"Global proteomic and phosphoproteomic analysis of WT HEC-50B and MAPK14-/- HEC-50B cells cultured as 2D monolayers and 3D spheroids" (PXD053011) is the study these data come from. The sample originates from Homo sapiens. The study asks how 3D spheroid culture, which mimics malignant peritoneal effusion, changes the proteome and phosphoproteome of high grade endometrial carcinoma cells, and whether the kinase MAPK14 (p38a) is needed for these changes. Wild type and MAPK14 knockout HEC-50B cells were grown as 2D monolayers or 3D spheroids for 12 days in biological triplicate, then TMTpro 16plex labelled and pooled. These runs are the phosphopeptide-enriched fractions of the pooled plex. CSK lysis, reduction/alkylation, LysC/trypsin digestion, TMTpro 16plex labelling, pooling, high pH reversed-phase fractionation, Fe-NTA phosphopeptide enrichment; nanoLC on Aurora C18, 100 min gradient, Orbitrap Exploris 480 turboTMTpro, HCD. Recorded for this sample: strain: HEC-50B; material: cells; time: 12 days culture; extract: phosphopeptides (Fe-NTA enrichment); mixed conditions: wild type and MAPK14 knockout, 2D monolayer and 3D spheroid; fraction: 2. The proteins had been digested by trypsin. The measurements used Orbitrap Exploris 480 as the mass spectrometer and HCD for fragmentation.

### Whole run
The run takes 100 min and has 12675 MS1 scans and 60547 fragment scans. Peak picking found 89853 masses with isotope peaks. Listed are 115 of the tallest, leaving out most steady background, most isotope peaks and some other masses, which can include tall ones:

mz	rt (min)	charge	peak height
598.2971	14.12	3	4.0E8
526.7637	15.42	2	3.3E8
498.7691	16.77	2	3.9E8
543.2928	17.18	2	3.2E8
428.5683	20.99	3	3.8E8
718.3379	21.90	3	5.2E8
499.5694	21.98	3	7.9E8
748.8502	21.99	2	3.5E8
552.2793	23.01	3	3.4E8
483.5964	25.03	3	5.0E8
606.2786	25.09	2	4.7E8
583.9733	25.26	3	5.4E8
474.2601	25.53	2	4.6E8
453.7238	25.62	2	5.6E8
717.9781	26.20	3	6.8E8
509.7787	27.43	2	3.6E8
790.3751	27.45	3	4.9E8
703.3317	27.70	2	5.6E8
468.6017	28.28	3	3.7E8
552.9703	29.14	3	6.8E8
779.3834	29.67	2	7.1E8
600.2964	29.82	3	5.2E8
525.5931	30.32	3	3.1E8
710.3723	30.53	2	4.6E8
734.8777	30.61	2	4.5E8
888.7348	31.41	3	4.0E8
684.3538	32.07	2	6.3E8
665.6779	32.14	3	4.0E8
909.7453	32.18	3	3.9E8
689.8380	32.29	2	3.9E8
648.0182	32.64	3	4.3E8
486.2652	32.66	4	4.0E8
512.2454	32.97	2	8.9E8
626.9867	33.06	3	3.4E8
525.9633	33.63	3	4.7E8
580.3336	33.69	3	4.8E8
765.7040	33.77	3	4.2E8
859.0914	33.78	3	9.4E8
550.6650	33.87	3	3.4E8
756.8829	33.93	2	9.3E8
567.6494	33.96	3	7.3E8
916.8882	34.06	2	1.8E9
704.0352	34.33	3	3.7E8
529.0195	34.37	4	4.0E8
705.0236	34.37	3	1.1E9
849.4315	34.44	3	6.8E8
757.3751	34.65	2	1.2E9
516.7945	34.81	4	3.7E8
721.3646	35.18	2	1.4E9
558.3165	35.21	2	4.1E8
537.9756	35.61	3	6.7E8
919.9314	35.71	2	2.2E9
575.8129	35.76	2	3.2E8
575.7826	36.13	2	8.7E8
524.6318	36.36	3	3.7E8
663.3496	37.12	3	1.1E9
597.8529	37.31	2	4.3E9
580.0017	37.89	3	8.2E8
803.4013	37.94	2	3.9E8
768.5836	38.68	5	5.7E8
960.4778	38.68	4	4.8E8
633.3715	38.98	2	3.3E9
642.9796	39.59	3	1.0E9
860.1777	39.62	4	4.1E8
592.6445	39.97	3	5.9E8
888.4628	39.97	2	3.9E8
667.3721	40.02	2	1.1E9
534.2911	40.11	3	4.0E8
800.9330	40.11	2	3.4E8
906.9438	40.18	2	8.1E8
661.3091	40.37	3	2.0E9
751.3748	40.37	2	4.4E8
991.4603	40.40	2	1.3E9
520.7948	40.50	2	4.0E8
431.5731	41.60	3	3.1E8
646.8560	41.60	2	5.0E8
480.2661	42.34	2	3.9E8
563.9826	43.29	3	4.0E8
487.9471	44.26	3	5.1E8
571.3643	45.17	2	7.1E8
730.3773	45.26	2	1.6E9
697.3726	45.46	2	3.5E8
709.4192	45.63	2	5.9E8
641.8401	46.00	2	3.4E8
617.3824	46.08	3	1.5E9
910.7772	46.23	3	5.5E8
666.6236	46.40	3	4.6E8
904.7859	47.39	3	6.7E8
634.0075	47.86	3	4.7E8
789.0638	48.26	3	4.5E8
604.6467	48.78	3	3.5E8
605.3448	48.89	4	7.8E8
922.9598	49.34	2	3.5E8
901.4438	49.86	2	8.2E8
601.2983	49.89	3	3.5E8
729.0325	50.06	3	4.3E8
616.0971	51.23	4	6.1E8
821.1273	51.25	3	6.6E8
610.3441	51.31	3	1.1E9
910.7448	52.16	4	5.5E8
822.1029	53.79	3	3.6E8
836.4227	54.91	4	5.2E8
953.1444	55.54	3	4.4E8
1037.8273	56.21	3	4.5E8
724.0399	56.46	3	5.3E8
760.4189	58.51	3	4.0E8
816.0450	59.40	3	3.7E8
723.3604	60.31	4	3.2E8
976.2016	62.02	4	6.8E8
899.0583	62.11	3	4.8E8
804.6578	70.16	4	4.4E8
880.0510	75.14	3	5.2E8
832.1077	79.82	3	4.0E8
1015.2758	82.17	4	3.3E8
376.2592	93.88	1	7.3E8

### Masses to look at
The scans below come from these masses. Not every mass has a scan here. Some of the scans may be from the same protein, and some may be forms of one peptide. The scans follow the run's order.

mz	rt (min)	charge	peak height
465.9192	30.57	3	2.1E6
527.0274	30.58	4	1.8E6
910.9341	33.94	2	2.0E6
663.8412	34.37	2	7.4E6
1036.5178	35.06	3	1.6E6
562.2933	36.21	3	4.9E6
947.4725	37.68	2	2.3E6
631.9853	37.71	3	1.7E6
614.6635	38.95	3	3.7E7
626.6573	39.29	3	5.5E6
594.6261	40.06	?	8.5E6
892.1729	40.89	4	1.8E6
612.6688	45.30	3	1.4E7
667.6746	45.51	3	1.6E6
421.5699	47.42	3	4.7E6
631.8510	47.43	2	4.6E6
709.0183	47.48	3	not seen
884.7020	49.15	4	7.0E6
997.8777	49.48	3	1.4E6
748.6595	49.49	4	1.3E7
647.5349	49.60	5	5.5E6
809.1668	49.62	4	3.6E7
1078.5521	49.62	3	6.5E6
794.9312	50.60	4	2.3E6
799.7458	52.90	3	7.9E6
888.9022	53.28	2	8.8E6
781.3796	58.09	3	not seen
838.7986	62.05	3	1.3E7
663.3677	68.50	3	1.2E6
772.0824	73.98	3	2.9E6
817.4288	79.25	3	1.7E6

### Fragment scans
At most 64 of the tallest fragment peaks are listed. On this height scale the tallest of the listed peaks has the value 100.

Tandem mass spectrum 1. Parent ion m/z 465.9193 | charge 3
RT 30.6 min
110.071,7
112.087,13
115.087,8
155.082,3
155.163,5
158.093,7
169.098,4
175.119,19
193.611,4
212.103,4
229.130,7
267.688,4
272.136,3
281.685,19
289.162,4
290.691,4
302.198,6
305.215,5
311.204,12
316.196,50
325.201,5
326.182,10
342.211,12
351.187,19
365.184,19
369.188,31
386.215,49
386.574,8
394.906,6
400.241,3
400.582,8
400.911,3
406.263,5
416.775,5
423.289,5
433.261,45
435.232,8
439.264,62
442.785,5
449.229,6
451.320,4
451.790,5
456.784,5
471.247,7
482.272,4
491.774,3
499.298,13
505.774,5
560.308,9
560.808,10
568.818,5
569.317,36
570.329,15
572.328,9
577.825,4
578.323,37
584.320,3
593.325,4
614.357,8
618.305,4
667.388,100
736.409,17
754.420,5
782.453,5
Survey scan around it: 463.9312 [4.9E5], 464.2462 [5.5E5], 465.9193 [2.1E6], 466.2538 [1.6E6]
Candidates, best first:
- (tmtpro)-TRS(ph)PALPGGR (0.99)
Assignments: imm R-NH3 at 112.087 | int(PG) at 155.082 | y1-NH3+ at 158.093 | int(PA) at 169.098 | y1+ at 175.119 | y4++ at 193.611 | int(PGG) at 212.103 | y3-NH3+ at 272.136 | b2++ at 281.685 | y3+ at 289.162 | cleaved tag at 305.215 | b3-H3PO4++ at 316.196 | b3++ at 365.184 | y4-NH3+ at 369.188 | y4+ at 386.215 | b5-H3PO4++ at 400.241 | b1+ at 406.263 | precursor-H3PO4+++ at 433.261 | b5++ at 449.229 | b6-H3PO4++ at 456.784 | y5-NH3+ at 482.272 | y5+ at 499.298 | b6++ at 505.774 | y7+ at 667.388 | y8-H3PO4+ at 736.409

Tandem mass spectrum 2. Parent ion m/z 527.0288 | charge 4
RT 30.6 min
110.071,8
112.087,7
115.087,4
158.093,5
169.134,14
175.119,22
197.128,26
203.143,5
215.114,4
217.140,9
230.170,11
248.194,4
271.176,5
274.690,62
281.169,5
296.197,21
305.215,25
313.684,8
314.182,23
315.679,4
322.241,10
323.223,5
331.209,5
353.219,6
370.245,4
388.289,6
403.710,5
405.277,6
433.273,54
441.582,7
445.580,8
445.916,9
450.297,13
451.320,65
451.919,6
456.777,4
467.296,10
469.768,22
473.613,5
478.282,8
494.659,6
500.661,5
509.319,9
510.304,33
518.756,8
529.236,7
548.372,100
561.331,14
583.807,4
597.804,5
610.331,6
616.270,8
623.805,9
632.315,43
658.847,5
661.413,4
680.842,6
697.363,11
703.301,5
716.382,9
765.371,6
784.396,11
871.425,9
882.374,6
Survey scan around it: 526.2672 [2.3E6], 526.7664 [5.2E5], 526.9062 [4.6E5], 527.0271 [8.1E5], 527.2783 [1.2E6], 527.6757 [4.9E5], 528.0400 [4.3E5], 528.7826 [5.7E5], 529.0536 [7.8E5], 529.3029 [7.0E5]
Candidates, best first:
- (tmtpro)-QQSSSSRES(ph)PVPK(tmtpro) (0.65)
- (tmtpro)-QQS(ph)SSSRESPVPK(tmtpro) (0.15)
- (tmtpro)-QQSS(ph)SSRESPVPK(tmtpro) (0.10)
- (tmtpro)-QQSSS(ph)SRESPVPK(tmtpro) (0.05)
These differ only in where the modification sits.
Assignments for the leading candidate: imm R-NH3 at 112.087 | int(PV-CO) at 169.134 | int(PV) at 197.128 | y2++ at 274.690 | cleaved tag at 305.215 | a1+ at 405.277 | b1+ at 433.273 | y1+ at 451.320 | y2+ at 548.372 | b2+ at 561.331 | b8++ at 597.804 | b9-H3PO4++ at 632.315 | b10-H3PO4++ at 680.842

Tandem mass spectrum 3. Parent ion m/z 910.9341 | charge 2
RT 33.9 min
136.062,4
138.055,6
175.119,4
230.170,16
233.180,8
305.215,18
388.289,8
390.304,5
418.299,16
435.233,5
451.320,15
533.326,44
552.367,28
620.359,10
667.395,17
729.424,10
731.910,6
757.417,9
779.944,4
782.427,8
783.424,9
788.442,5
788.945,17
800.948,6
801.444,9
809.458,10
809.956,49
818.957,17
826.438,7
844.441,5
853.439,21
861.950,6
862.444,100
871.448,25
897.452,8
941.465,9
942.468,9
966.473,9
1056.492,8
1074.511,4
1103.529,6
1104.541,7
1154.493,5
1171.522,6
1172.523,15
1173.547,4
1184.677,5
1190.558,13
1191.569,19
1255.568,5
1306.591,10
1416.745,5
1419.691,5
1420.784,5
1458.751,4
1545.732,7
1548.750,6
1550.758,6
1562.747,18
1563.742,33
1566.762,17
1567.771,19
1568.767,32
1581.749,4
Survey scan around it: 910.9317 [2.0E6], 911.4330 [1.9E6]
Candidates, best first:
- (tmtpro)-LDSHS(ph)DDDTK(tmtpro) (0.99)
Assignments: cleaved tag at 305.215 | a1+ at 390.304 | b1+ at 418.299 | y1+ at 451.320 | b2+ at 533.326 | y2+ at 552.367 | b3+ at 620.359 | y3+ at 667.395 | a4+ at 729.424 | b4+ at 757.417 | y4+ at 782.427 | b5-H3PO4+ at 826.438 | precursor-H3PO4++ at 861.950 | y5+ at 897.452 | b6-H3PO4+ at 941.465 | b6-H3PO4+ isotope at 942.468 | y6-H3PO4+ at 966.473 | b7-H3PO4+ at 1056.492 | y7-H3PO4+ at 1103.529 | y7-H3PO4+ isotope at 1104.541 | b8-H3PO4+ at 1171.522 | y8-H3PO4+ at 1190.558

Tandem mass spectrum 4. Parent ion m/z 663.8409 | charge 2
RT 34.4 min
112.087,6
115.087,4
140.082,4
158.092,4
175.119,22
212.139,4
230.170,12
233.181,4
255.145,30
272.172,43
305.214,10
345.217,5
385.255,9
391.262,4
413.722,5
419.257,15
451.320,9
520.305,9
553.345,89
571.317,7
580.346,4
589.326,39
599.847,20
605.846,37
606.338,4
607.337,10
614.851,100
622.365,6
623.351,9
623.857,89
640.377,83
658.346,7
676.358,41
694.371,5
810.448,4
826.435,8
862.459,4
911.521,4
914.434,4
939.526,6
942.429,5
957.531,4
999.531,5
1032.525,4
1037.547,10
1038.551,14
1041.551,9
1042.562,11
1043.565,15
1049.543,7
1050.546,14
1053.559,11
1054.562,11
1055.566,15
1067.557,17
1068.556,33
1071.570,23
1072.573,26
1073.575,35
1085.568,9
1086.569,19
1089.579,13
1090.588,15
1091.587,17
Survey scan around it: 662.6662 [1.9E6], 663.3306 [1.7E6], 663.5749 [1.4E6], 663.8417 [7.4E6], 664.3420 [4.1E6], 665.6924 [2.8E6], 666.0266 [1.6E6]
Candidates, best first:
- (tmtpro)-NTSS(ph)PALPR (0.65)
- (tmtpro)-NTS(ph)SPALPR (0.30)
These differ only in where the modification sits.
Assignments for the leading candidate: imm R-NH3 at 112.087 | y1-NH3+ at 158.092 | y1+ at 175.119 | y2-NH3+ at 255.145 | y2+ at 272.172 | cleaved tag at 305.214 | y3+ at 385.255 | a1+ at 391.262 | b1+ at 419.257 | b2+ at 520.305 | y5+ at 553.345 | b3-H2O+ at 589.326 | b3+ at 607.337 | precursor-H3PO4++ at 614.851 | y6-H3PO4+ at 622.365 | b4-H3PO4+ at 676.358 | y8-H3PO4+ at 810.448 | a6+ at 914.434 | b6+ at 942.429 | b7-H3PO4+ at 957.531

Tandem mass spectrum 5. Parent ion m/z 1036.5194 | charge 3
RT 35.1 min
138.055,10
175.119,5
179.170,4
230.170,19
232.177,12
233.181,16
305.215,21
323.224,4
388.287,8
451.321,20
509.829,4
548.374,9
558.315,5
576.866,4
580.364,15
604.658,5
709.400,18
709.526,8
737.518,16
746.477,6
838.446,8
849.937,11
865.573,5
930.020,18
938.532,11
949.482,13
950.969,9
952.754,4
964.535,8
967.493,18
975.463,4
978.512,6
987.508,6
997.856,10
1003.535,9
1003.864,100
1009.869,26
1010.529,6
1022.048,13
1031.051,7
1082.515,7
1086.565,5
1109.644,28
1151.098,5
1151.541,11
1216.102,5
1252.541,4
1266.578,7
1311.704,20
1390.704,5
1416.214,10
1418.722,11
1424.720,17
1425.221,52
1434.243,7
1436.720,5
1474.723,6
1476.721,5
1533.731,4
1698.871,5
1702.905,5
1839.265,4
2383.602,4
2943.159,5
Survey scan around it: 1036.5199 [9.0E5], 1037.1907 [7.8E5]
Candidates, best first:
- (tmtpro)-K(tmtpro)QEDSDK(tmtpro)DS(ph)DEEEEK(tmtpro) (0.99)
Assignments: cleaved tag at 305.215 | y1+ at 451.321 | y2+ at 580.364 | y3+ at 709.400 | a1+ at 709.526 | b1+ at 737.518 | y4+ at 838.446 | y9-H3PO4++ at 849.937 | b2+ at 865.573 | b8++ at 930.020 | y5-H2O+ at 949.482 | y11-H3PO4++ at 950.969 | b9-H3PO4++ at 964.535 | y5+ at 967.493 | precursor-H3PO4+++ at 1003.864 | b10-H3PO4++ at 1022.048 | y6+ at 1082.515 | b11-H3PO4++ at 1086.565 | b4+ at 1109.644 | b12-H3PO4++ at 1151.098 | y7-H3PO4+ at 1151.541 | y8-H3PO4+ at 1266.578 | b6+ at 1311.704 | y9-H3PO4+ at 1698.871

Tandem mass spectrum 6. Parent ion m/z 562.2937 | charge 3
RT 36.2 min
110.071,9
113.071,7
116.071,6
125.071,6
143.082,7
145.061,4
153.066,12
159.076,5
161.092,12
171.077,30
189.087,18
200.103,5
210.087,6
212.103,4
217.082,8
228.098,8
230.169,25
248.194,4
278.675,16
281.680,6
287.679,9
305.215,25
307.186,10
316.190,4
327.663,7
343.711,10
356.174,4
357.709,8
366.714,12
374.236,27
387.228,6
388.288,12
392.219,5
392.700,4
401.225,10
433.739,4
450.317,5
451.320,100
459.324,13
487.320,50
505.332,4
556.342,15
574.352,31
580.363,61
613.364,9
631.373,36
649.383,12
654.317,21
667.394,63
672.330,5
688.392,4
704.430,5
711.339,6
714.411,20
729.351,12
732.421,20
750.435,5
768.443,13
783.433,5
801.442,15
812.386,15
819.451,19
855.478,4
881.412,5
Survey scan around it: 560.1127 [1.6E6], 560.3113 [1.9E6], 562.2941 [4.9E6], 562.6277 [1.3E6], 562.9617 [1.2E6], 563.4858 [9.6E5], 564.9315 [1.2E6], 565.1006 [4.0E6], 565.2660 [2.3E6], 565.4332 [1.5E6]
Candidates, best first:
- (tmtpro)-S(ph)ISGTSTSEK(tmtpro) (0.99)
Assignments: int(SG) at 145.061 | int(GT) at 159.076 | int(TS-CO) at 161.092 | int(TS-H2O) at 171.077 | int(TS) at 189.087 | int(SE) at 217.082 | y2-H2O++ at 281.680 | cleaved tag at 305.215 | y1+ at 451.320 | b2-H3PO4+ at 487.320 | b3-H3PO4+ at 574.352 | y2+ at 580.363 | b4-H3PO4+ at 631.373 | y3-H2O+ at 649.383 | b3-H2O+ at 654.317 | y3+ at 667.394 | b3+ at 672.330 | b4-H2O+ at 711.339 | b4+ at 729.351 | b5-H3PO4+ at 732.421 | y4-H2O+ at 750.435 | y4+ at 768.443 | b5-H2O+ at 812.386 | b6-H3PO4+ at 819.451 | y5+ at 855.478

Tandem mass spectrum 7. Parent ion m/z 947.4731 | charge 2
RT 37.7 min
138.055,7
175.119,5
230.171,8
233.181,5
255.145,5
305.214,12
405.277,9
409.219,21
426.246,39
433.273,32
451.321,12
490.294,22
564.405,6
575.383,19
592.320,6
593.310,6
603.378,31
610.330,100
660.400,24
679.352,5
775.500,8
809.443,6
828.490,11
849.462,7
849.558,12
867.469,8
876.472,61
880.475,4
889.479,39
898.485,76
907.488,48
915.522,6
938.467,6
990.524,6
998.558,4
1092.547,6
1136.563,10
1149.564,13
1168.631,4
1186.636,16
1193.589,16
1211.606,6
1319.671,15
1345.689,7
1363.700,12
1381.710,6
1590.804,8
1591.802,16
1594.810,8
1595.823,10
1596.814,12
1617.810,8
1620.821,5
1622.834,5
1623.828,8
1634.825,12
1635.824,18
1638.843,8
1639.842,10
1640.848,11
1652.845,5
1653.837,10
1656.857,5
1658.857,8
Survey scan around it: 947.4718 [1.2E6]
Candidates, best first:
- (tmtpro)-QGLGPASTTS(ph)PSPGPR (0.95)
Assignments: y1+ at 175.119 | y2-NH3+ at 255.145 | cleaved tag at 305.214 | a1+ at 405.277 | y4-NH3+ at 409.219 | y4+ at 426.246 | b1+ at 433.273 | b2+ at 490.294 | a3+ at 575.383 | y6-H2O+ at 592.320 | y6-NH3+ at 593.310 | b3+ at 603.378 | y6+ at 610.330 | b4+ at 660.400 | y7-H3PO4+ at 679.352 | b6+ at 828.490 | precursor-H3PO4++ at 898.485 | b7+ at 915.522 | precursor-H2O++ at 938.467 | b8-H2O+ at 998.558 | y12-H3PO4+ at 1136.563 | b10-H3PO4+ at 1186.636 | y13-H3PO4+ at 1193.589 | y15-H3PO4+ at 1363.700

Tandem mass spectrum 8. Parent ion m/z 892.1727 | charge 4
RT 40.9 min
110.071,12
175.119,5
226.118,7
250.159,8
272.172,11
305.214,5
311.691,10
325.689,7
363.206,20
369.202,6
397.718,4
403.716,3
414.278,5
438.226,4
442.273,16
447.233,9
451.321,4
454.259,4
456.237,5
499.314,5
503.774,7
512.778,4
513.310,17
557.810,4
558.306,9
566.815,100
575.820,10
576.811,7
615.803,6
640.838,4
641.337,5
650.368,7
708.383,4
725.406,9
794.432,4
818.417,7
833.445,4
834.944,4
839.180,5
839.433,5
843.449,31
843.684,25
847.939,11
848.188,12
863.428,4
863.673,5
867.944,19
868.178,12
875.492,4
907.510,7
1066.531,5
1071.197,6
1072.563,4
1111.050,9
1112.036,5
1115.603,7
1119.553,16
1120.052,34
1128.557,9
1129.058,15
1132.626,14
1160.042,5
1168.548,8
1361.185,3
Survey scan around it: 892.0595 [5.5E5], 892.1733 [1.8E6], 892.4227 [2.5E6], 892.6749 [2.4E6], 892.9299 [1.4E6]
Candidates, best first:
- (tmtpro)-HAHSSSLQQAASRS(ph)PSFGDPQLS(ph)PEARPR (0.95)
Assignments: imm H at 110.071 | y1+ at 175.119 | int(PQ) at 226.118 | y4++ at 250.159 | y2+ at 272.172 | cleaved tag at 305.214 | b3++ at 325.689 | y6++ at 363.206 | b4++ at 369.202 | y7-H3PO4++ at 397.718 | b5-H2O++ at 403.716 | a1+ at 414.278 | b1+ at 442.273 | b6-H2O++ at 447.233 | y8-H3PO4++ at 454.259 | b6++ at 456.237 | y4+ at 499.314 | b7-H2O++ at 503.774 | b7++ at 512.778 | b2+ at 513.310 | y10-H3PO4++ at 566.815 | b8++ at 576.811 | y10++ at 615.803 | b9++ at 640.838 | b9++ isotope at 641.337 | b3+ at 650.368 | y6-NH3+ at 708.383 | y6+ at 725.406 | y7-H3PO4+ at 794.432 | y15-H3PO4++ at 818.417 | b13++ at 833.445 | b14-H3PO4++ at 867.944 | y8-H3PO4+ at 907.510 | b19-H3PO4++ at 1119.553 | b19-H3PO4++ isotope at 1120.052 | y10-H3PO4+ at 1132.626 | b19++ at 1168.548

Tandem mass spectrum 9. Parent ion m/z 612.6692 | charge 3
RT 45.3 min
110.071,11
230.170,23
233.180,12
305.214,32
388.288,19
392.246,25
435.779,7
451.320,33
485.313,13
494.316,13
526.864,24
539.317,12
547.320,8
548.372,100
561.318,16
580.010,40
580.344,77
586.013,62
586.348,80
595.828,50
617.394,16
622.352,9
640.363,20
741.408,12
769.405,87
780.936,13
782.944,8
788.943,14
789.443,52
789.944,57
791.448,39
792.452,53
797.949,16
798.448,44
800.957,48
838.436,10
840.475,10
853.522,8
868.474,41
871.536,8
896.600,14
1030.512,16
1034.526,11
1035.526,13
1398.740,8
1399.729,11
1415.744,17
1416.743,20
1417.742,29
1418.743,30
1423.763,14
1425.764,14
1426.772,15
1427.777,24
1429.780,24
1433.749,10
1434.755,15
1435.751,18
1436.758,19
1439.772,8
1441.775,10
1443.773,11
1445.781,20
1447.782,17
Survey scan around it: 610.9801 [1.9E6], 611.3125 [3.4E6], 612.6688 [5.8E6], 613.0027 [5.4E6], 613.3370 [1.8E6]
Candidates, best first:
- (tmtpro)-SFTEVPRS(ph)PK(tmtpro) (0.99)
Assignments: cleaved tag at 305.214 | b1+ at 392.246 | y5-H3PO4++ at 435.779 | y1+ at 451.320 | y6-H3PO4++ at 485.313 | b2+ at 539.317 | y2+ at 548.372 | b7++ at 561.318 | precursor-H3PO4+++ at 580.010 | precursor-H3PO4+++ isotope at 580.344 | b8-H3PO4++ at 595.828 | y3-H3PO4+ at 617.394 | b3-H2O+ at 622.352 | b3+ at 640.363 | a4+ at 741.408 | b4+ at 769.405 | a5+ at 840.475 | b5+ at 868.474

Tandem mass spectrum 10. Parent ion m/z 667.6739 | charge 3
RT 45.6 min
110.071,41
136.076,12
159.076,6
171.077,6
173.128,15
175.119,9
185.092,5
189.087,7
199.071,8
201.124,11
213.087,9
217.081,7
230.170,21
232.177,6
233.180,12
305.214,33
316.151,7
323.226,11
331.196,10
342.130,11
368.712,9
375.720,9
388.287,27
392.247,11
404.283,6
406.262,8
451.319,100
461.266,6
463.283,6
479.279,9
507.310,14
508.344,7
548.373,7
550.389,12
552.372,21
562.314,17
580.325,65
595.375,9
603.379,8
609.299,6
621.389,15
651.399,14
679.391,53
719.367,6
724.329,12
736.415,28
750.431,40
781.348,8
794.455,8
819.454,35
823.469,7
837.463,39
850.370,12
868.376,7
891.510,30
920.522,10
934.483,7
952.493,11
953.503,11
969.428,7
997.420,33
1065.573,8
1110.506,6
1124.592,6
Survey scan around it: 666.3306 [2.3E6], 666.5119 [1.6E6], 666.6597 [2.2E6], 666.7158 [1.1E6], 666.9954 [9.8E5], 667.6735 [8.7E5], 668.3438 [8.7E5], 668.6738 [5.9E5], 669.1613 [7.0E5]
Candidates, best first:
- (tmtpro)-SGC(cam)DGSEIPDEVK(tmtpro) (0.99)
Assignments: cleaved tag at 305.214 | int(PDE) at 342.130 | b1+ at 392.247 | y1+ at 451.319 | y2+ at 550.389 | b3+ at 609.299 | b4+ at 724.329 | b5+ at 781.348 | y4+ at 794.455 | b6-H2O+ at 850.370 | b6+ at 868.376 | y5+ at 891.510 | a7+ at 969.428 | b7+ at 997.420 | b8+ at 1110.506

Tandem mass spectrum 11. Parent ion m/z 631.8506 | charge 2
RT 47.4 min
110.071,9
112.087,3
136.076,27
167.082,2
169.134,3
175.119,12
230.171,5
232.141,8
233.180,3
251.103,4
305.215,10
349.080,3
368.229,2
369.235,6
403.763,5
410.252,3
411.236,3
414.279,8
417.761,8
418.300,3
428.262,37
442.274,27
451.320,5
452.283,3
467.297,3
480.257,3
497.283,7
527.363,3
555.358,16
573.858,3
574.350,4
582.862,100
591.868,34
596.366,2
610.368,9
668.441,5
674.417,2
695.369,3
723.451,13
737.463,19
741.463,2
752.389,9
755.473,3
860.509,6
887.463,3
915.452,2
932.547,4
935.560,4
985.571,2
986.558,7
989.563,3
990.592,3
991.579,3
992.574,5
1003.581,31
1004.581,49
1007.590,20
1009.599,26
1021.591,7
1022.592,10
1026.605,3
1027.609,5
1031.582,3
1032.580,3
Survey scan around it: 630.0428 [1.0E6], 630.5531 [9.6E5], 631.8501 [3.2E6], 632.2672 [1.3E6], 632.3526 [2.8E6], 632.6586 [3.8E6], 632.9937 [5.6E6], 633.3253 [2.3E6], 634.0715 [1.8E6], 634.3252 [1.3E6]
Candidates, best first:
- (tmtpro)-HLLS(ph)PVGR (0.99)
Assignments: imm H at 110.071 | imm R-NH3 at 112.087 | y1+ at 175.119 | y2+ at 232.141 | cleaved tag at 305.215 | b4-H3PO4++ at 369.235 | y4-H2O+ at 410.252 | y4-NH3+ at 411.236 | a1+ at 414.279 | b5-H3PO4++ at 417.761 | y4+ at 428.262 | b1+ at 442.274 | b6-H3PO4++ at 467.297 | y5-H3PO4+ at 497.283 | a2+ at 527.363 | b2+ at 555.358 | precursor-H3PO4++ at 582.862 | y6-H3PO4+ at 610.368 | b3+ at 668.441 | y7-H3PO4+ at 723.451 | b4-H3PO4+ at 737.463

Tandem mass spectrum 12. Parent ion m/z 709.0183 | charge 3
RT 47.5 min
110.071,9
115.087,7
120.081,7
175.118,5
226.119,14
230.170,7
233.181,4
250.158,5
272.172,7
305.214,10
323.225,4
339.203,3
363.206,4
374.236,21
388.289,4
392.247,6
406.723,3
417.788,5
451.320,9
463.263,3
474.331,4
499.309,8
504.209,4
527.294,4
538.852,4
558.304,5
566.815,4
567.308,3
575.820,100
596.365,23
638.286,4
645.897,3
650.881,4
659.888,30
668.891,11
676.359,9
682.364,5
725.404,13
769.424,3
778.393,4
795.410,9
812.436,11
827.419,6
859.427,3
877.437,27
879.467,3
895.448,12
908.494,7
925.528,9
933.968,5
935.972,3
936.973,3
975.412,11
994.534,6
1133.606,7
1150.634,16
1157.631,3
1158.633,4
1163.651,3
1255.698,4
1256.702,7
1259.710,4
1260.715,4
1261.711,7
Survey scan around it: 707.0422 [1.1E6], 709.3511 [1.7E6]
Compared with scan 8, the neutral mass is about 1440.63 Da lighter. Recurring here: that scan's y1+, y2+, y4+, y4++, y6+ and y6++.
Candidates, best first:
- (tmtpro)-S(ph)PSFGDPQLSPEARPR (0.95)
- (tmtpro)-SPS(ph)FGDPQLSPEARPR (0.05)
These differ only in where the modification sits.
Assignments for the leading candidate: imm F at 120.081 | y1+ at 175.118 | int(PQ) at 226.119 | y4++ at 250.158 | y2+ at 272.172 | cleaved tag at 305.214 | int(PQL) at 339.203 | y6++ at 363.206 | y7++ at 406.723 | y8++ at 463.263 | y4+ at 499.309 | int(PSFGD) at 504.209 | y9++ at 527.294 | y10-H2O++ at 566.815 | y10-NH3++ at 567.308 | y10++ at 575.820 | b3-H2O+ at 638.286 | precursor-H3PO4+++ at 676.359 | y6+ at 725.404 | y7-NH3+ at 795.410 | y7+ at 812.436 | y15++ at 827.419 | b6-H3PO4+ at 877.437 | y8-NH3+ at 908.494 | y8+ at 925.528 | b6+ at 975.412 | y10-NH3+ at 1133.606 | y10+ at 1150.634

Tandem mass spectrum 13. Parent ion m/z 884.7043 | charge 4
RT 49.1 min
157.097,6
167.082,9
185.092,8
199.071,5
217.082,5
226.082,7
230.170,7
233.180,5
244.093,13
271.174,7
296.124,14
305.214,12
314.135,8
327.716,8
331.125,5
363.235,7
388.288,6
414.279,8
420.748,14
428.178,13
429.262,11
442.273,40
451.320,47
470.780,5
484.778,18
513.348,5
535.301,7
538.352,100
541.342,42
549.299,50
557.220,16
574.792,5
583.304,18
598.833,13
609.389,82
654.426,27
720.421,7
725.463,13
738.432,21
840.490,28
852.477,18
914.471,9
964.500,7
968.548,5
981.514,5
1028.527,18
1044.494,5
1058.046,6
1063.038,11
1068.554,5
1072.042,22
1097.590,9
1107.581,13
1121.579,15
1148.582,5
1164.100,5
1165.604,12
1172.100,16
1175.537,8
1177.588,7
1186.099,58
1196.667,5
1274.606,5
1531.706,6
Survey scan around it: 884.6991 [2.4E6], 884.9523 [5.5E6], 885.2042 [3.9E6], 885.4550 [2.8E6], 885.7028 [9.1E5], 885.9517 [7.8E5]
Candidates, best first:
- (tmtpro)-HVIADQEVMETNRVESVEPSENEASK(tmtpro) (0.99)
Assignments: int(PS-CO) at 157.097 | int(PS-H2O) at 167.082 | int(PS) at 185.092 | int(ES-H2O) at 199.071 | int(ES) at 217.082 | int(DQ) at 244.093 | b2++ at 271.174 | int(EPS-H2O) at 296.124 | cleaved tag at 305.214 | int(EPS) at 314.135 | b3++ at 327.716 | int(SEN) at 331.125 | b4++ at 363.235 | a1+ at 414.279 | b5++ at 420.748 | int(PSEN) at 428.178 | b1+ at 442.273 | y1+ at 451.320 | b6++ at 484.778 | a2+ at 513.348 | y2+ at 538.352 | b2+ at 541.342 | b7++ at 549.299 | int(PSENE) at 557.220 | y8-NH3++ at 574.792 | y8++ at 583.304 | b8++ at 598.833 | y3+ at 609.389 | b3+ at 654.426 | y4-H2O+ at 720.421 | b4+ at 725.463 | y4+ at 738.432 | b5+ at 840.490 | y5+ at 852.477 | b13++ at 914.471 | y6-NH3+ at 964.500 | b6+ at 968.548 | y6+ at 981.514 | b15++ at 1028.527 | b16-H2O++ at 1063.038 | y7+ at 1068.554 | b16++ at 1072.042 | b7+ at 1097.590 | b17++ at 1121.579 | y8-NH3+ at 1148.582 | y8+ at 1165.604 | b18-NH3++ at 1177.588 | b18++ at 1186.099 | b8+ at 1196.667

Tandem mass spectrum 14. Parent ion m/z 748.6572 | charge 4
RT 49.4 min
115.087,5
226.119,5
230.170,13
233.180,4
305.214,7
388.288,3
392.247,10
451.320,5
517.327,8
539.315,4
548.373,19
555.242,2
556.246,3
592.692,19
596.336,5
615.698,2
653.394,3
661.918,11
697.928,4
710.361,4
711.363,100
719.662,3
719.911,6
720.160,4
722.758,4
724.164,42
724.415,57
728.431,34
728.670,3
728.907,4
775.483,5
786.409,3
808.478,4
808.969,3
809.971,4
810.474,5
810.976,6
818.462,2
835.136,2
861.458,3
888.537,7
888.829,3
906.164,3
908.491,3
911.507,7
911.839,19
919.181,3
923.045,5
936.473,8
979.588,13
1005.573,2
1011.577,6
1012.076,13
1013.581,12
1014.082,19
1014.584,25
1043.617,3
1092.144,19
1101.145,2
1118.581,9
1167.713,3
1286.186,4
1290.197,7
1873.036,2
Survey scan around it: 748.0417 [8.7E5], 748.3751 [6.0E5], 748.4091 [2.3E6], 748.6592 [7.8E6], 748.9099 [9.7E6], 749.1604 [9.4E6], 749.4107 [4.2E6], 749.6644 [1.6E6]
Candidates, best first:
- (tmtpro)-SFGDPQLS(ph)PEARPSTGK(tmtpro)PK(tmtpro) (0.99)
Assignments: int(PQ) at 226.119 | cleaved tag at 305.214 | b1+ at 392.247 | y1+ at 451.320 | y9+++ at 517.327 | b2+ at 539.315 | y2+ at 548.373 | y11+++ at 592.692 | b3+ at 596.336 | y7++ at 661.918 | b4+ at 711.363 | precursor-H3PO4++++ at 724.164 | precursor-H3PO4++++ isotope at 724.415 | y9++ at 775.483 | b12-H3PO4++ at 786.409 | y11++ at 888.537 | y12-H3PO4++ at 923.045 | b6+ at 936.473 | y13-H3PO4++ at 979.588 | y14-H3PO4++ at 1043.617 | y15-H3PO4++ at 1092.144 | b8-H3PO4+ at 1118.581

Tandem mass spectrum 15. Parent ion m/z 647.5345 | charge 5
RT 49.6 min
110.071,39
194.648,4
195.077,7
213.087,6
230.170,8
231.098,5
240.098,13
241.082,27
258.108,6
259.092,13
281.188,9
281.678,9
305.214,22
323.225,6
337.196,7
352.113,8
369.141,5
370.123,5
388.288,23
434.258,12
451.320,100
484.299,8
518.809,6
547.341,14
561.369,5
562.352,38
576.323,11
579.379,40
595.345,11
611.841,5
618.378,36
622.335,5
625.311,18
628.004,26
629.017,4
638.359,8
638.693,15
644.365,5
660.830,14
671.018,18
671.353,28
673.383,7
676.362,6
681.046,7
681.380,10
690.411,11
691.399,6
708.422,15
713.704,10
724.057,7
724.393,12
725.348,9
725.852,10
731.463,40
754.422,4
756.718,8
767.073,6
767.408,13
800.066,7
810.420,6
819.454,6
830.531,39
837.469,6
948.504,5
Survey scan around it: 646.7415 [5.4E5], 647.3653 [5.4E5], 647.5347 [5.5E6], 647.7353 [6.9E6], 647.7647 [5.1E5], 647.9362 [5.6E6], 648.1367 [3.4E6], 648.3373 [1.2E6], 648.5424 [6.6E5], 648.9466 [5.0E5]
Candidates, best first:
- (tmtpro)-EIAIVHS(ph)DAEK(tmtpro)EQEEEEQK(tmtpro) (0.99)
Assignments: imm H at 110.071 | int(EE-CO) at 231.098 | int(EQ-H2O) at 240.098 | int(EE-H2O) at 241.082 | int(EQ) at 258.108 | int(EE) at 259.092 | y2-NH3++ at 281.678 | cleaved tag at 305.214 | b1+ at 434.258 | y1+ at 451.320 | b6++ at 484.299 | b7-H3PO4++ at 518.809 | b2+ at 547.341 | y2-H2O+ at 561.369 | y2-NH3+ at 562.352 | b8-H3PO4++ at 576.323 | y2+ at 579.379 | b9-H3PO4++ at 611.841 | b3+ at 618.378 | b8++ at 625.311 | b11+++ at 628.004 | b9++ at 660.830 | b12+++ at 671.018 | b12+++ isotope at 671.353 | b10-H3PO4++ at 676.362 | y3-H2O+ at 690.411 | y3-NH3+ at 691.399 | y3+ at 708.422 | b13+++ at 713.704 | b10++ at 725.348 | b10++ isotope at 725.852 | b4+ at 731.463 | b14+++ at 756.718 | y4-H2O+ at 819.454 | b5+ at 830.531 | y4+ at 837.469 | y5-H2O+ at 948.504

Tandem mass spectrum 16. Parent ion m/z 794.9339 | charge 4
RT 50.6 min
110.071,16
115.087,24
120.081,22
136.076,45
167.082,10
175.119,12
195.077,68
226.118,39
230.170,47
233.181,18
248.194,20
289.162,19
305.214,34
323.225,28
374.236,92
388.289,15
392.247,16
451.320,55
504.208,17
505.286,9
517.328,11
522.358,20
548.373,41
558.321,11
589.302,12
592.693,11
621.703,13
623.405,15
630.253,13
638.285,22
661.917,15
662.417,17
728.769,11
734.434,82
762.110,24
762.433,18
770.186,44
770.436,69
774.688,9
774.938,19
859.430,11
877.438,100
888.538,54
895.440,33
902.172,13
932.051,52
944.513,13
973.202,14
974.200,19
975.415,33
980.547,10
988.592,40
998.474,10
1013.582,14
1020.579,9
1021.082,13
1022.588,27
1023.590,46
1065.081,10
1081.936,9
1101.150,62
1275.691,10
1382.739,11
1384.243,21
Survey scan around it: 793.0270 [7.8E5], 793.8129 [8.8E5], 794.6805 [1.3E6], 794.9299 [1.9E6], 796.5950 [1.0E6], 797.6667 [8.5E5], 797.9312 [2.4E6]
Candidates, best first:
- (tmtpro)-S(ph)PSFGDPQLSPEARPSTGK(tmtpro)PK(tmtpro) selected as M+1 (0.75)
- (tmtpro)-SPS(ph)FGDPQLSPEARPSTGK(tmtpro)PK(tmtpro) selected as M+1 (0.20)
These differ only in where the modification sits.
Assignments for the leading candidate: imm F at 120.081 | cleaved tag at 305.214 | y1+ at 451.320 | int(PSFGD) at 504.208 | y9+++ at 517.328 | y2+ at 548.373 | b3-H3PO4+ at 558.321 | y11+++ at 592.693 | y12+++ at 621.703 | b3-H2O+ at 638.285 | y7++ at 661.917 | y7++ isotope at 662.417 | y15+++ at 734.434 | precursor-H3PO4++++ at 770.186 | precursor-H3PO4++++ isotope at 770.436 | b6-H3PO4+ at 877.438 | y11++ at 888.538 | y20+++ at 902.172 | y12++ at 932.051 | b6+ at 975.415 | y13++ at 988.592 | y15++ at 1101.150

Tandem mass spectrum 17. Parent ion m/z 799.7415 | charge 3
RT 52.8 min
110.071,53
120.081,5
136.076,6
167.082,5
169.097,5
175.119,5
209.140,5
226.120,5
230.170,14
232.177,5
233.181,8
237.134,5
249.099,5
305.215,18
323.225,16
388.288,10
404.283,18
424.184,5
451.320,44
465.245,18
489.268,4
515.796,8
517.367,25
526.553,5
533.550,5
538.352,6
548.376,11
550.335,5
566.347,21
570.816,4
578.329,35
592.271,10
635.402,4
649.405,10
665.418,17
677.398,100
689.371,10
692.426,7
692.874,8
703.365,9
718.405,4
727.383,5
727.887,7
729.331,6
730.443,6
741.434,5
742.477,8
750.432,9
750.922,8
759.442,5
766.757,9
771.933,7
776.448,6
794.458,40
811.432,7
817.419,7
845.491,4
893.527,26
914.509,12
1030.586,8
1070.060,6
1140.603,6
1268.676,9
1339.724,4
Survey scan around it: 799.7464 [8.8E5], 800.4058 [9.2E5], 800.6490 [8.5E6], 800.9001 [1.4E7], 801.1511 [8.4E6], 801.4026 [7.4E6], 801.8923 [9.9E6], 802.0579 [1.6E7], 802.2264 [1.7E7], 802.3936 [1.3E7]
Candidates, best first:
- (tmtpro)-C(cam)LVPAS(ph)PEQHVEVDK(tmtpro) selected as M+1 (0.99)
Assignments: imm H at 110.071 | int(PA) at 169.097 | int(HV-CO) at 209.140 | int(HV) at 237.134 | cleaved tag at 305.215 | y1+ at 451.320 | b1+ at 465.245 | y6++ at 515.796 | a2+ at 550.335 | y2+ at 566.347 | y7-H2O++ at 570.816 | b2+ at 578.329 | a3+ at 649.405 | y3+ at 665.418 | b3+ at 677.398 | y9++ at 692.874 | b10-H3PO4++ at 703.365 | y10-H3PO4++ at 727.383 | y10-H3PO4++ isotope at 727.887 | precursor-H3PO4+++ at 766.757 | y4-H2O+ at 776.448 | y4+ at 794.458 | y12-H3PO4++ at 811.432 | b12-H3PO4++ at 817.419 | b5+ at 845.491 | y5+ at 893.527 | b6-H3PO4+ at 914.509 | y6+ at 1030.586 | b8-H3PO4+ at 1140.603

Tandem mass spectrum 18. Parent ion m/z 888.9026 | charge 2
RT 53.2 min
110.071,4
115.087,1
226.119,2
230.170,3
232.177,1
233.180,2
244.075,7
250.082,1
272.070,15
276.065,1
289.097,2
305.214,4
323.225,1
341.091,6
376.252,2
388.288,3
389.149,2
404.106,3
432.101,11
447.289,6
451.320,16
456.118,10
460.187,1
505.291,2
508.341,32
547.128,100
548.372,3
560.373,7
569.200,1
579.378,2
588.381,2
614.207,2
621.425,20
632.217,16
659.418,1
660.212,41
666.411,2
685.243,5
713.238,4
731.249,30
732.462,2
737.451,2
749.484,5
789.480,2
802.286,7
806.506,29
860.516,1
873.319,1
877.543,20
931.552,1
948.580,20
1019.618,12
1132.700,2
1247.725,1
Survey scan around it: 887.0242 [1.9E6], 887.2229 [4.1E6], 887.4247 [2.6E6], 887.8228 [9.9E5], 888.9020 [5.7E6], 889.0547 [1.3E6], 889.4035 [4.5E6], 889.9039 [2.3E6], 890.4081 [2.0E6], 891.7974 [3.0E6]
Candidates, best first:
- (ac)-S(ph)C(cam)C(cam)DLAAAGQLGK(tmtpro) (0.99)
Assignments: b2-H3PO4+ at 272.070 | int(C(cam)D) at 276.065 | cleaved tag at 305.214 | int(C(cam)DL) at 389.149 | b3-H3PO4+ at 432.101 | y1+ at 451.320 | int(C(cam)DLA) at 460.187 | y2+ at 508.341 | b4-H3PO4+ at 547.128 | y3+ at 621.425 | b5-H3PO4+ at 660.212 | b6-H3PO4+ at 731.249 | y4-NH3+ at 732.462 | y4+ at 749.484 | y5-NH3+ at 789.480 | b7-H3PO4+ at 802.286 | y5+ at 806.506 | y6-NH3+ at 860.516 | b8-H3PO4+ at 873.319 | y6+ at 877.543 | y7-NH3+ at 931.552 | y7+ at 948.580 | y8+ at 1019.618 | y9+ at 1132.700 | y10+ at 1247.725

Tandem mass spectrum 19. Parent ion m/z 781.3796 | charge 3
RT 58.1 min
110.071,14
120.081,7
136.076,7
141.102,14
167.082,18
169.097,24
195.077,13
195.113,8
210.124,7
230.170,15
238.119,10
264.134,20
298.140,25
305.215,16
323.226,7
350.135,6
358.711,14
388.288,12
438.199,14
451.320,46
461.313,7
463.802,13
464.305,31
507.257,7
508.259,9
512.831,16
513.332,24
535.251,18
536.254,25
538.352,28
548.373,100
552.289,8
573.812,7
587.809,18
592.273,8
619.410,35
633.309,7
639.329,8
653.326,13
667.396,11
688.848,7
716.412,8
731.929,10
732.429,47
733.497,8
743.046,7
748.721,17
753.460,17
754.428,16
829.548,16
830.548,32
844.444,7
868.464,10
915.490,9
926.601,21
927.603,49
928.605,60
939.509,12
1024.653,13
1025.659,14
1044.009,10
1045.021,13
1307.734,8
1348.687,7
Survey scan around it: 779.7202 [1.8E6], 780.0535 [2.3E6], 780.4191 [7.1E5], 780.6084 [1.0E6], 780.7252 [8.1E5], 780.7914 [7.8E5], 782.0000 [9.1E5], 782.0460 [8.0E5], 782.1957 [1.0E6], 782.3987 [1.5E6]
Candidates, best first:
- (tmtpro)-RWS(ph)WGGSAMANSESK(tmtpro) (0.85)
- (tmtpro)-RWSWGGS(ph)AMANSESK(tmtpro) (0.15)
These differ only in where the modification sits.
Assignments for the leading candidate: cleaved tag at 305.215 | b3-H3PO4++ at 358.711 | y1+ at 451.320 | b1+ at 461.313 | y2+ at 538.352 | b7-H3PO4++ at 552.289 | b8-H3PO4++ at 587.809 | b7-H2O++ at 592.273 | b9-H3PO4++ at 653.326 | y3+ at 667.396 | b10-H3PO4++ at 688.848 | b3-H3PO4+ at 716.412 | precursor-H3PO4+++ at 748.721 | y4+ at 754.428 | y5+ at 868.464 | y6+ at 939.509

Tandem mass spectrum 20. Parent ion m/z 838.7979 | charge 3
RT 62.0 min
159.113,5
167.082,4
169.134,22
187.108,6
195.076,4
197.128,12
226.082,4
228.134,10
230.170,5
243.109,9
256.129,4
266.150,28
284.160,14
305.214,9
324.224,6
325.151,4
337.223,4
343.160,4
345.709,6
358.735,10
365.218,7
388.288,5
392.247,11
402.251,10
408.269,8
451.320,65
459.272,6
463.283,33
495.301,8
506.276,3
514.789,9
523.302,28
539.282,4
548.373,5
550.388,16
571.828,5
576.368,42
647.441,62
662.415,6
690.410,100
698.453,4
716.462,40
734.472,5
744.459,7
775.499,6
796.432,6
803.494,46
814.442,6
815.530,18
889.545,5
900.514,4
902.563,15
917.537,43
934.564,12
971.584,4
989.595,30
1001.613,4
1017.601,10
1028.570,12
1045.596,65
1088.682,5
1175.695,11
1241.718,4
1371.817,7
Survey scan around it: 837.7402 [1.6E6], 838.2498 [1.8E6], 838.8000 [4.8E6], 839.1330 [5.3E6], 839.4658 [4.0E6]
Candidates, best first:
- (tmtpro)-SALNLNQPVSVSSVS(ph)PVK(tmtpro) (0.99)
Assignments: int(VS-CO) at 159.113 | int(PV-CO) at 169.134 | int(VS) at 187.108 | int(PV) at 197.128 | int(LN) at 228.134 | int(NQ) at 243.109 | int(PVS-H2O) at 266.150 | int(PVS) at 284.160 | cleaved tag at 305.214 | y3++ at 324.224 | y4-H3PO4++ at 358.735 | b1+ at 392.247 | y5-H3PO4++ at 408.269 | y1+ at 451.320 | b2+ at 463.283 | y7-H3PO4++ at 495.301 | a3+ at 548.373 | y2+ at 550.388 | b3+ at 576.368 | y3+ at 647.441 | a4+ at 662.415 | b4+ at 690.410 | y4-H3PO4+ at 716.462 | a5+ at 775.499 | y4-H2O+ at 796.432 | b5+ at 803.494 | y4+ at 814.442 | y5-H3PO4+ at 815.530 | a6+ at 889.545 | b6-NH3+ at 900.514 | y6-H3PO4+ at 902.563 | b6+ at 917.537 | y7-H3PO4+ at 989.595 | a7+ at 1017.601 | b7-NH3+ at 1028.570 | b7+ at 1045.596 | y9-H3PO4+ at 1175.695 | b9+ at 1241.718 | y11-H3PO4+ at 1371.817

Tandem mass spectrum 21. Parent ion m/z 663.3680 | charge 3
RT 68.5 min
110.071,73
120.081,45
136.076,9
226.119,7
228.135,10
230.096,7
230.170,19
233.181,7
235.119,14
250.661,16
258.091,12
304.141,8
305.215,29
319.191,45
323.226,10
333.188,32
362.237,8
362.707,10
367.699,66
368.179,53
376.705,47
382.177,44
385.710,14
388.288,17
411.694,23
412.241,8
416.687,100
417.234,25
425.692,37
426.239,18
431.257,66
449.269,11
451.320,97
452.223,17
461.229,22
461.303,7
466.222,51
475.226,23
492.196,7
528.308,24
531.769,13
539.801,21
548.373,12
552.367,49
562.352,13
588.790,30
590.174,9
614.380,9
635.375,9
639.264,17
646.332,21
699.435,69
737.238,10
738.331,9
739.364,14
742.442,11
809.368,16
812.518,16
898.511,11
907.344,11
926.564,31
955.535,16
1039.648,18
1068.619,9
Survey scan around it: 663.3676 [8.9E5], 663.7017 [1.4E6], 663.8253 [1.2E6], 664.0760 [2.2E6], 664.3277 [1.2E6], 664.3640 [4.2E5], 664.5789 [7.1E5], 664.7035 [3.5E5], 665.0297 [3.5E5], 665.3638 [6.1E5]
Candidates, best first:
- (tmtpro)-GS(ph)PHSVINIFTK(tmtpro) (0.99)
Assignments: imm H at 110.071 | imm F at 120.081 | int(IN) at 228.135 | int(PH) at 235.119 | cleaved tag at 305.215 | b4-H3PO4++ at 333.188 | b1+ at 362.237 | b5-H3PO4++ at 376.705 | b4++ at 382.177 | b5-H2O++ at 416.687 | b5++ at 425.692 | b6-H3PO4++ at 426.239 | b2-H3PO4+ at 431.257 | y1+ at 451.320 | b6-H2O++ at 466.222 | b6++ at 475.226 | b3-H3PO4+ at 528.308 | b7++ at 531.769 | b8-H3PO4++ at 539.801 | y2+ at 552.367 | b8++ at 588.790 | y3+ at 699.435 | y4+ at 812.518 | y5+ at 926.564 | y6+ at 1039.648

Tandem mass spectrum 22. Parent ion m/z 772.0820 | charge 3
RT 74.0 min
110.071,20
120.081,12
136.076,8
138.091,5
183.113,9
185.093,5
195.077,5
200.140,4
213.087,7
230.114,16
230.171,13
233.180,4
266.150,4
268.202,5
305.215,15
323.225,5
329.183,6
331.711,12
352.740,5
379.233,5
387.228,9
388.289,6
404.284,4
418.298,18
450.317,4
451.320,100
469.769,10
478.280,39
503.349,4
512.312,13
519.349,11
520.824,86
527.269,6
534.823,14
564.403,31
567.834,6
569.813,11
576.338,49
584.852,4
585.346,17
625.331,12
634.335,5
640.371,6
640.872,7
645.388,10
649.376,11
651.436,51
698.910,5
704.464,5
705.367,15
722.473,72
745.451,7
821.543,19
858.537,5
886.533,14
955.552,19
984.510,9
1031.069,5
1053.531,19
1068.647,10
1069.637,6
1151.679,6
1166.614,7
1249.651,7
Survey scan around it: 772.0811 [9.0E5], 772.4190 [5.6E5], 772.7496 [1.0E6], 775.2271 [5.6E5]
Candidates, best first:
- (tmtpro)-LTGS(ph)QLS(ph)ITQVASIK(tmtpro) (0.98)
Assignments: cleaved tag at 305.215 | int(TQV) at 329.183 | b1+ at 418.298 | y1+ at 451.320 | b2+ at 519.349 | y2+ at 564.403 | b4-H3PO4+ at 645.388 | y3+ at 651.436 | y4-H2O+ at 704.464 | y4+ at 722.473 | y5+ at 821.543 | b6-H3PO4+ at 886.533 | b6+ at 984.510 | b7-H3PO4+ at 1053.531 | b8-H3PO4+ at 1166.614

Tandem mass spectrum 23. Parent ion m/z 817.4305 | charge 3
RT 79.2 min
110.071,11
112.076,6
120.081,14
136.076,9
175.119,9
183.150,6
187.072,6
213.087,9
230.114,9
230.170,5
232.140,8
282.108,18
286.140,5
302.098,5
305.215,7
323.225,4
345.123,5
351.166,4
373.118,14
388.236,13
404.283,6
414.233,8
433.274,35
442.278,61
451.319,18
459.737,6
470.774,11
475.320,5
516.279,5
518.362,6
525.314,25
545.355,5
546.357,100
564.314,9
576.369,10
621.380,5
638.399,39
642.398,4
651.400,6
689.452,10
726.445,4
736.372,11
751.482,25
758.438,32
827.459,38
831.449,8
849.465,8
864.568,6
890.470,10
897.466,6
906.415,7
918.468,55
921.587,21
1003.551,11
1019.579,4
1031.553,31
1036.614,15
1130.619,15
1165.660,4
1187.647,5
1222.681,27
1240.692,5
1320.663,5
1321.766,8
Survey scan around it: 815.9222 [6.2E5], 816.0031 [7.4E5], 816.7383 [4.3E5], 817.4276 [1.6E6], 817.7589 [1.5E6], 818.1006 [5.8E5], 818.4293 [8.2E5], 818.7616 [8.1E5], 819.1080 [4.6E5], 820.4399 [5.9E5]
Candidates, best first:
- (tmtpro)-QLPDC(cam)IVGEDGLILT(ph)PLGR (0.99)
Assignments: y1+ at 175.119 | int(GE) at 187.072 | int(PD) at 213.087 | y2+ at 232.140 | int(VGE) at 286.140 | int(GED) at 302.098 | cleaved tag at 305.215 | int(PDC(cam)) at 373.118 | b1+ at 433.274 | y4+ at 442.278 | a2+ at 518.362 | y5-H3PO4+ at 525.314 | b2+ at 546.357 | y6-H3PO4+ at 638.399 | y6+ at 736.372 | y7-H3PO4+ at 751.482 | b4+ at 758.438 | y7-H2O+ at 831.449 | y7+ at 849.465 | y8-H3PO4+ at 864.568 | a5+ at 890.470 | b5+ at 918.468 | y9-H3PO4+ at 921.587 | a6+ at 1003.551 | b6+ at 1031.553 | y10-H3PO4+ at 1036.614 | b7+ at 1130.619 | y11-H3PO4+ at 1165.660 | b8+ at 1187.647 | y12-H3PO4+ at 1222.681 | y12+ at 1320.663

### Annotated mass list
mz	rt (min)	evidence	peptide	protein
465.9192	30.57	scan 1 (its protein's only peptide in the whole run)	(tmtpro)-TRS(ph)PALPGGR	MEFV (rests on one peptide)
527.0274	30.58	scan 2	(tmtpro)-QQSSSSRES(ph)PVPK(tmtpro) (site uncertain)	RASAL2
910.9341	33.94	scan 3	(tmtpro)-LDSHS(ph)DDDTK(tmtpro)	CEP350
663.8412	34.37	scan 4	(tmtpro)-NTSS(ph)PALPR (site uncertain)	GAS2L3
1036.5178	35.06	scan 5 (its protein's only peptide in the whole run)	(tmtpro)-K(tmtpro)QEDSDK(tmtpro)DS(ph)DEEEEK(tmtpro)	ARID4A (rests on one peptide)
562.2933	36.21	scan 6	(tmtpro)-S(ph)ISGTSTSEK(tmtpro)	RASAL2
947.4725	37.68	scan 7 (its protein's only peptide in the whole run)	(tmtpro)-QGLGPASTTS(ph)PSPGPR	ARHGAP4 (rests on one peptide)
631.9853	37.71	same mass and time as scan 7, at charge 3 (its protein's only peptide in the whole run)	(tmtpro)-QGLGPASTTS(ph)PSPGPR	ARHGAP4 (rests on one peptide)
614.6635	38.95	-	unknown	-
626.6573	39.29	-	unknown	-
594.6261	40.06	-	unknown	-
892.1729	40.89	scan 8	(tmtpro)-HAHSSSLQQAASRS(ph)PSFGDPQLS(ph)PEARPR	a variant or close relative of SVIL
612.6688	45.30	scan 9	(tmtpro)-SFTEVPRS(ph)PK(tmtpro)	SVIL
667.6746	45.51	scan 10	(tmtpro)-SGC(cam)DGSEIPDEVK(tmtpro)	STK39
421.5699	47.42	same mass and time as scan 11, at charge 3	(tmtpro)-HLLS(ph)PVGR	SMPD4
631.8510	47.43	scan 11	(tmtpro)-HLLS(ph)PVGR	SMPD4
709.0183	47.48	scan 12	(tmtpro)-S(ph)PSFGDPQLSPEARPR (site uncertain)	a variant or close relative of SVIL
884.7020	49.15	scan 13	(tmtpro)-HVIADQEVMETNRVESVEPSENEASK(tmtpro)	PNN
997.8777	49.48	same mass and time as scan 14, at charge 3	(tmtpro)-SFGDPQLS(ph)PEARPSTGK(tmtpro)PK(tmtpro)	SVIL
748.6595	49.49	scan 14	(tmtpro)-SFGDPQLS(ph)PEARPSTGK(tmtpro)PK(tmtpro)	SVIL
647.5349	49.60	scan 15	(tmtpro)-EIAIVHS(ph)DAEK(tmtpro)EQEEEEQK(tmtpro)	PNN
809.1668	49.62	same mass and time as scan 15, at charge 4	(tmtpro)-EIAIVHS(ph)DAEK(tmtpro)EQEEEEQK(tmtpro)	PNN
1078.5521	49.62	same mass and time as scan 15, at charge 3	(tmtpro)-EIAIVHS(ph)DAEK(tmtpro)EQEEEEQK(tmtpro)	PNN
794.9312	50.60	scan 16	(tmtpro)-S(ph)PSFGDPQLSPEARPSTGK(tmtpro)PK(tmtpro) selected as M+1 (site uncertain)	SVIL
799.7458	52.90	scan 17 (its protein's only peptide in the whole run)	(tmtpro)-C(cam)LVPAS(ph)PEQHVEVDK(tmtpro) selected as M+1	ARHGAP4 (rests on one peptide)
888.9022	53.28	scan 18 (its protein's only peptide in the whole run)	(ac)-S(ph)C(cam)C(cam)DLAAAGQLGK(tmtpro)	NCDN (rests on one peptide)
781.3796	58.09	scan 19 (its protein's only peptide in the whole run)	(tmtpro)-RWS(ph)WGGSAMANSESK(tmtpro) (site uncertain)	MAP7D3 (rests on one peptide)
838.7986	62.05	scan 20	(tmtpro)-SALNLNQPVSVSSVS(ph)PVK(tmtpro)	GAS2L3
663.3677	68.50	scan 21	(tmtpro)-GS(ph)PHSVINIFTK(tmtpro)	CEP350
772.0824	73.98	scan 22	(tmtpro)-LTGS(ph)QLS(ph)ITQVASIK(tmtpro)	RASAL2
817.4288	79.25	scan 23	(tmtpro)-QLPDC(cam)IVGEDGLILT(ph)PLGR	SMPD4

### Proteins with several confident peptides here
- Scans 2, 6 and 22: 3 peptides of Ras GTPase-activating protein nGAP (RASAL2, Q9UJF2). These scans cover residues 16-25, 733-747 and 920-932 of its 1139 residues.
- Scans 3 and 21: 2 peptides of Centrosome-associated protein 350 (CEP350, Q5VT06). These scans cover residues 1060-1071 and 1803-1812 of its 3117 residues.
- Scans 4 and 20: 2 peptides of GAS2-like protein 3 (GAS2L3, Q86XJ1). These scans cover residues 415-423 and 556-573 of its 694 residues.
- Scans 7 and 17: 2 peptides of Rho GTPase-activating protein 4 (ARHGAP4, P98171). These scans cover residues 855-869 and 890-905 of its 946 residues.
- Scans 8, 9, 12, 14 and 16: 5 peptides of Supervillin (SVIL, O95425) or of its close relatives.
- Scans 11 and 23: 2 peptides of Sphingomyelin phosphodiesterase 4 (SMPD4, Q9NXE4). These scans cover residues 694-712 and 789-796 of its 866 residues.
- Scans 13 and 15: 2 peptides of Pinin (PNN, Q9H307). These scans cover residues 341-359 and 398-423 of its 717 residues.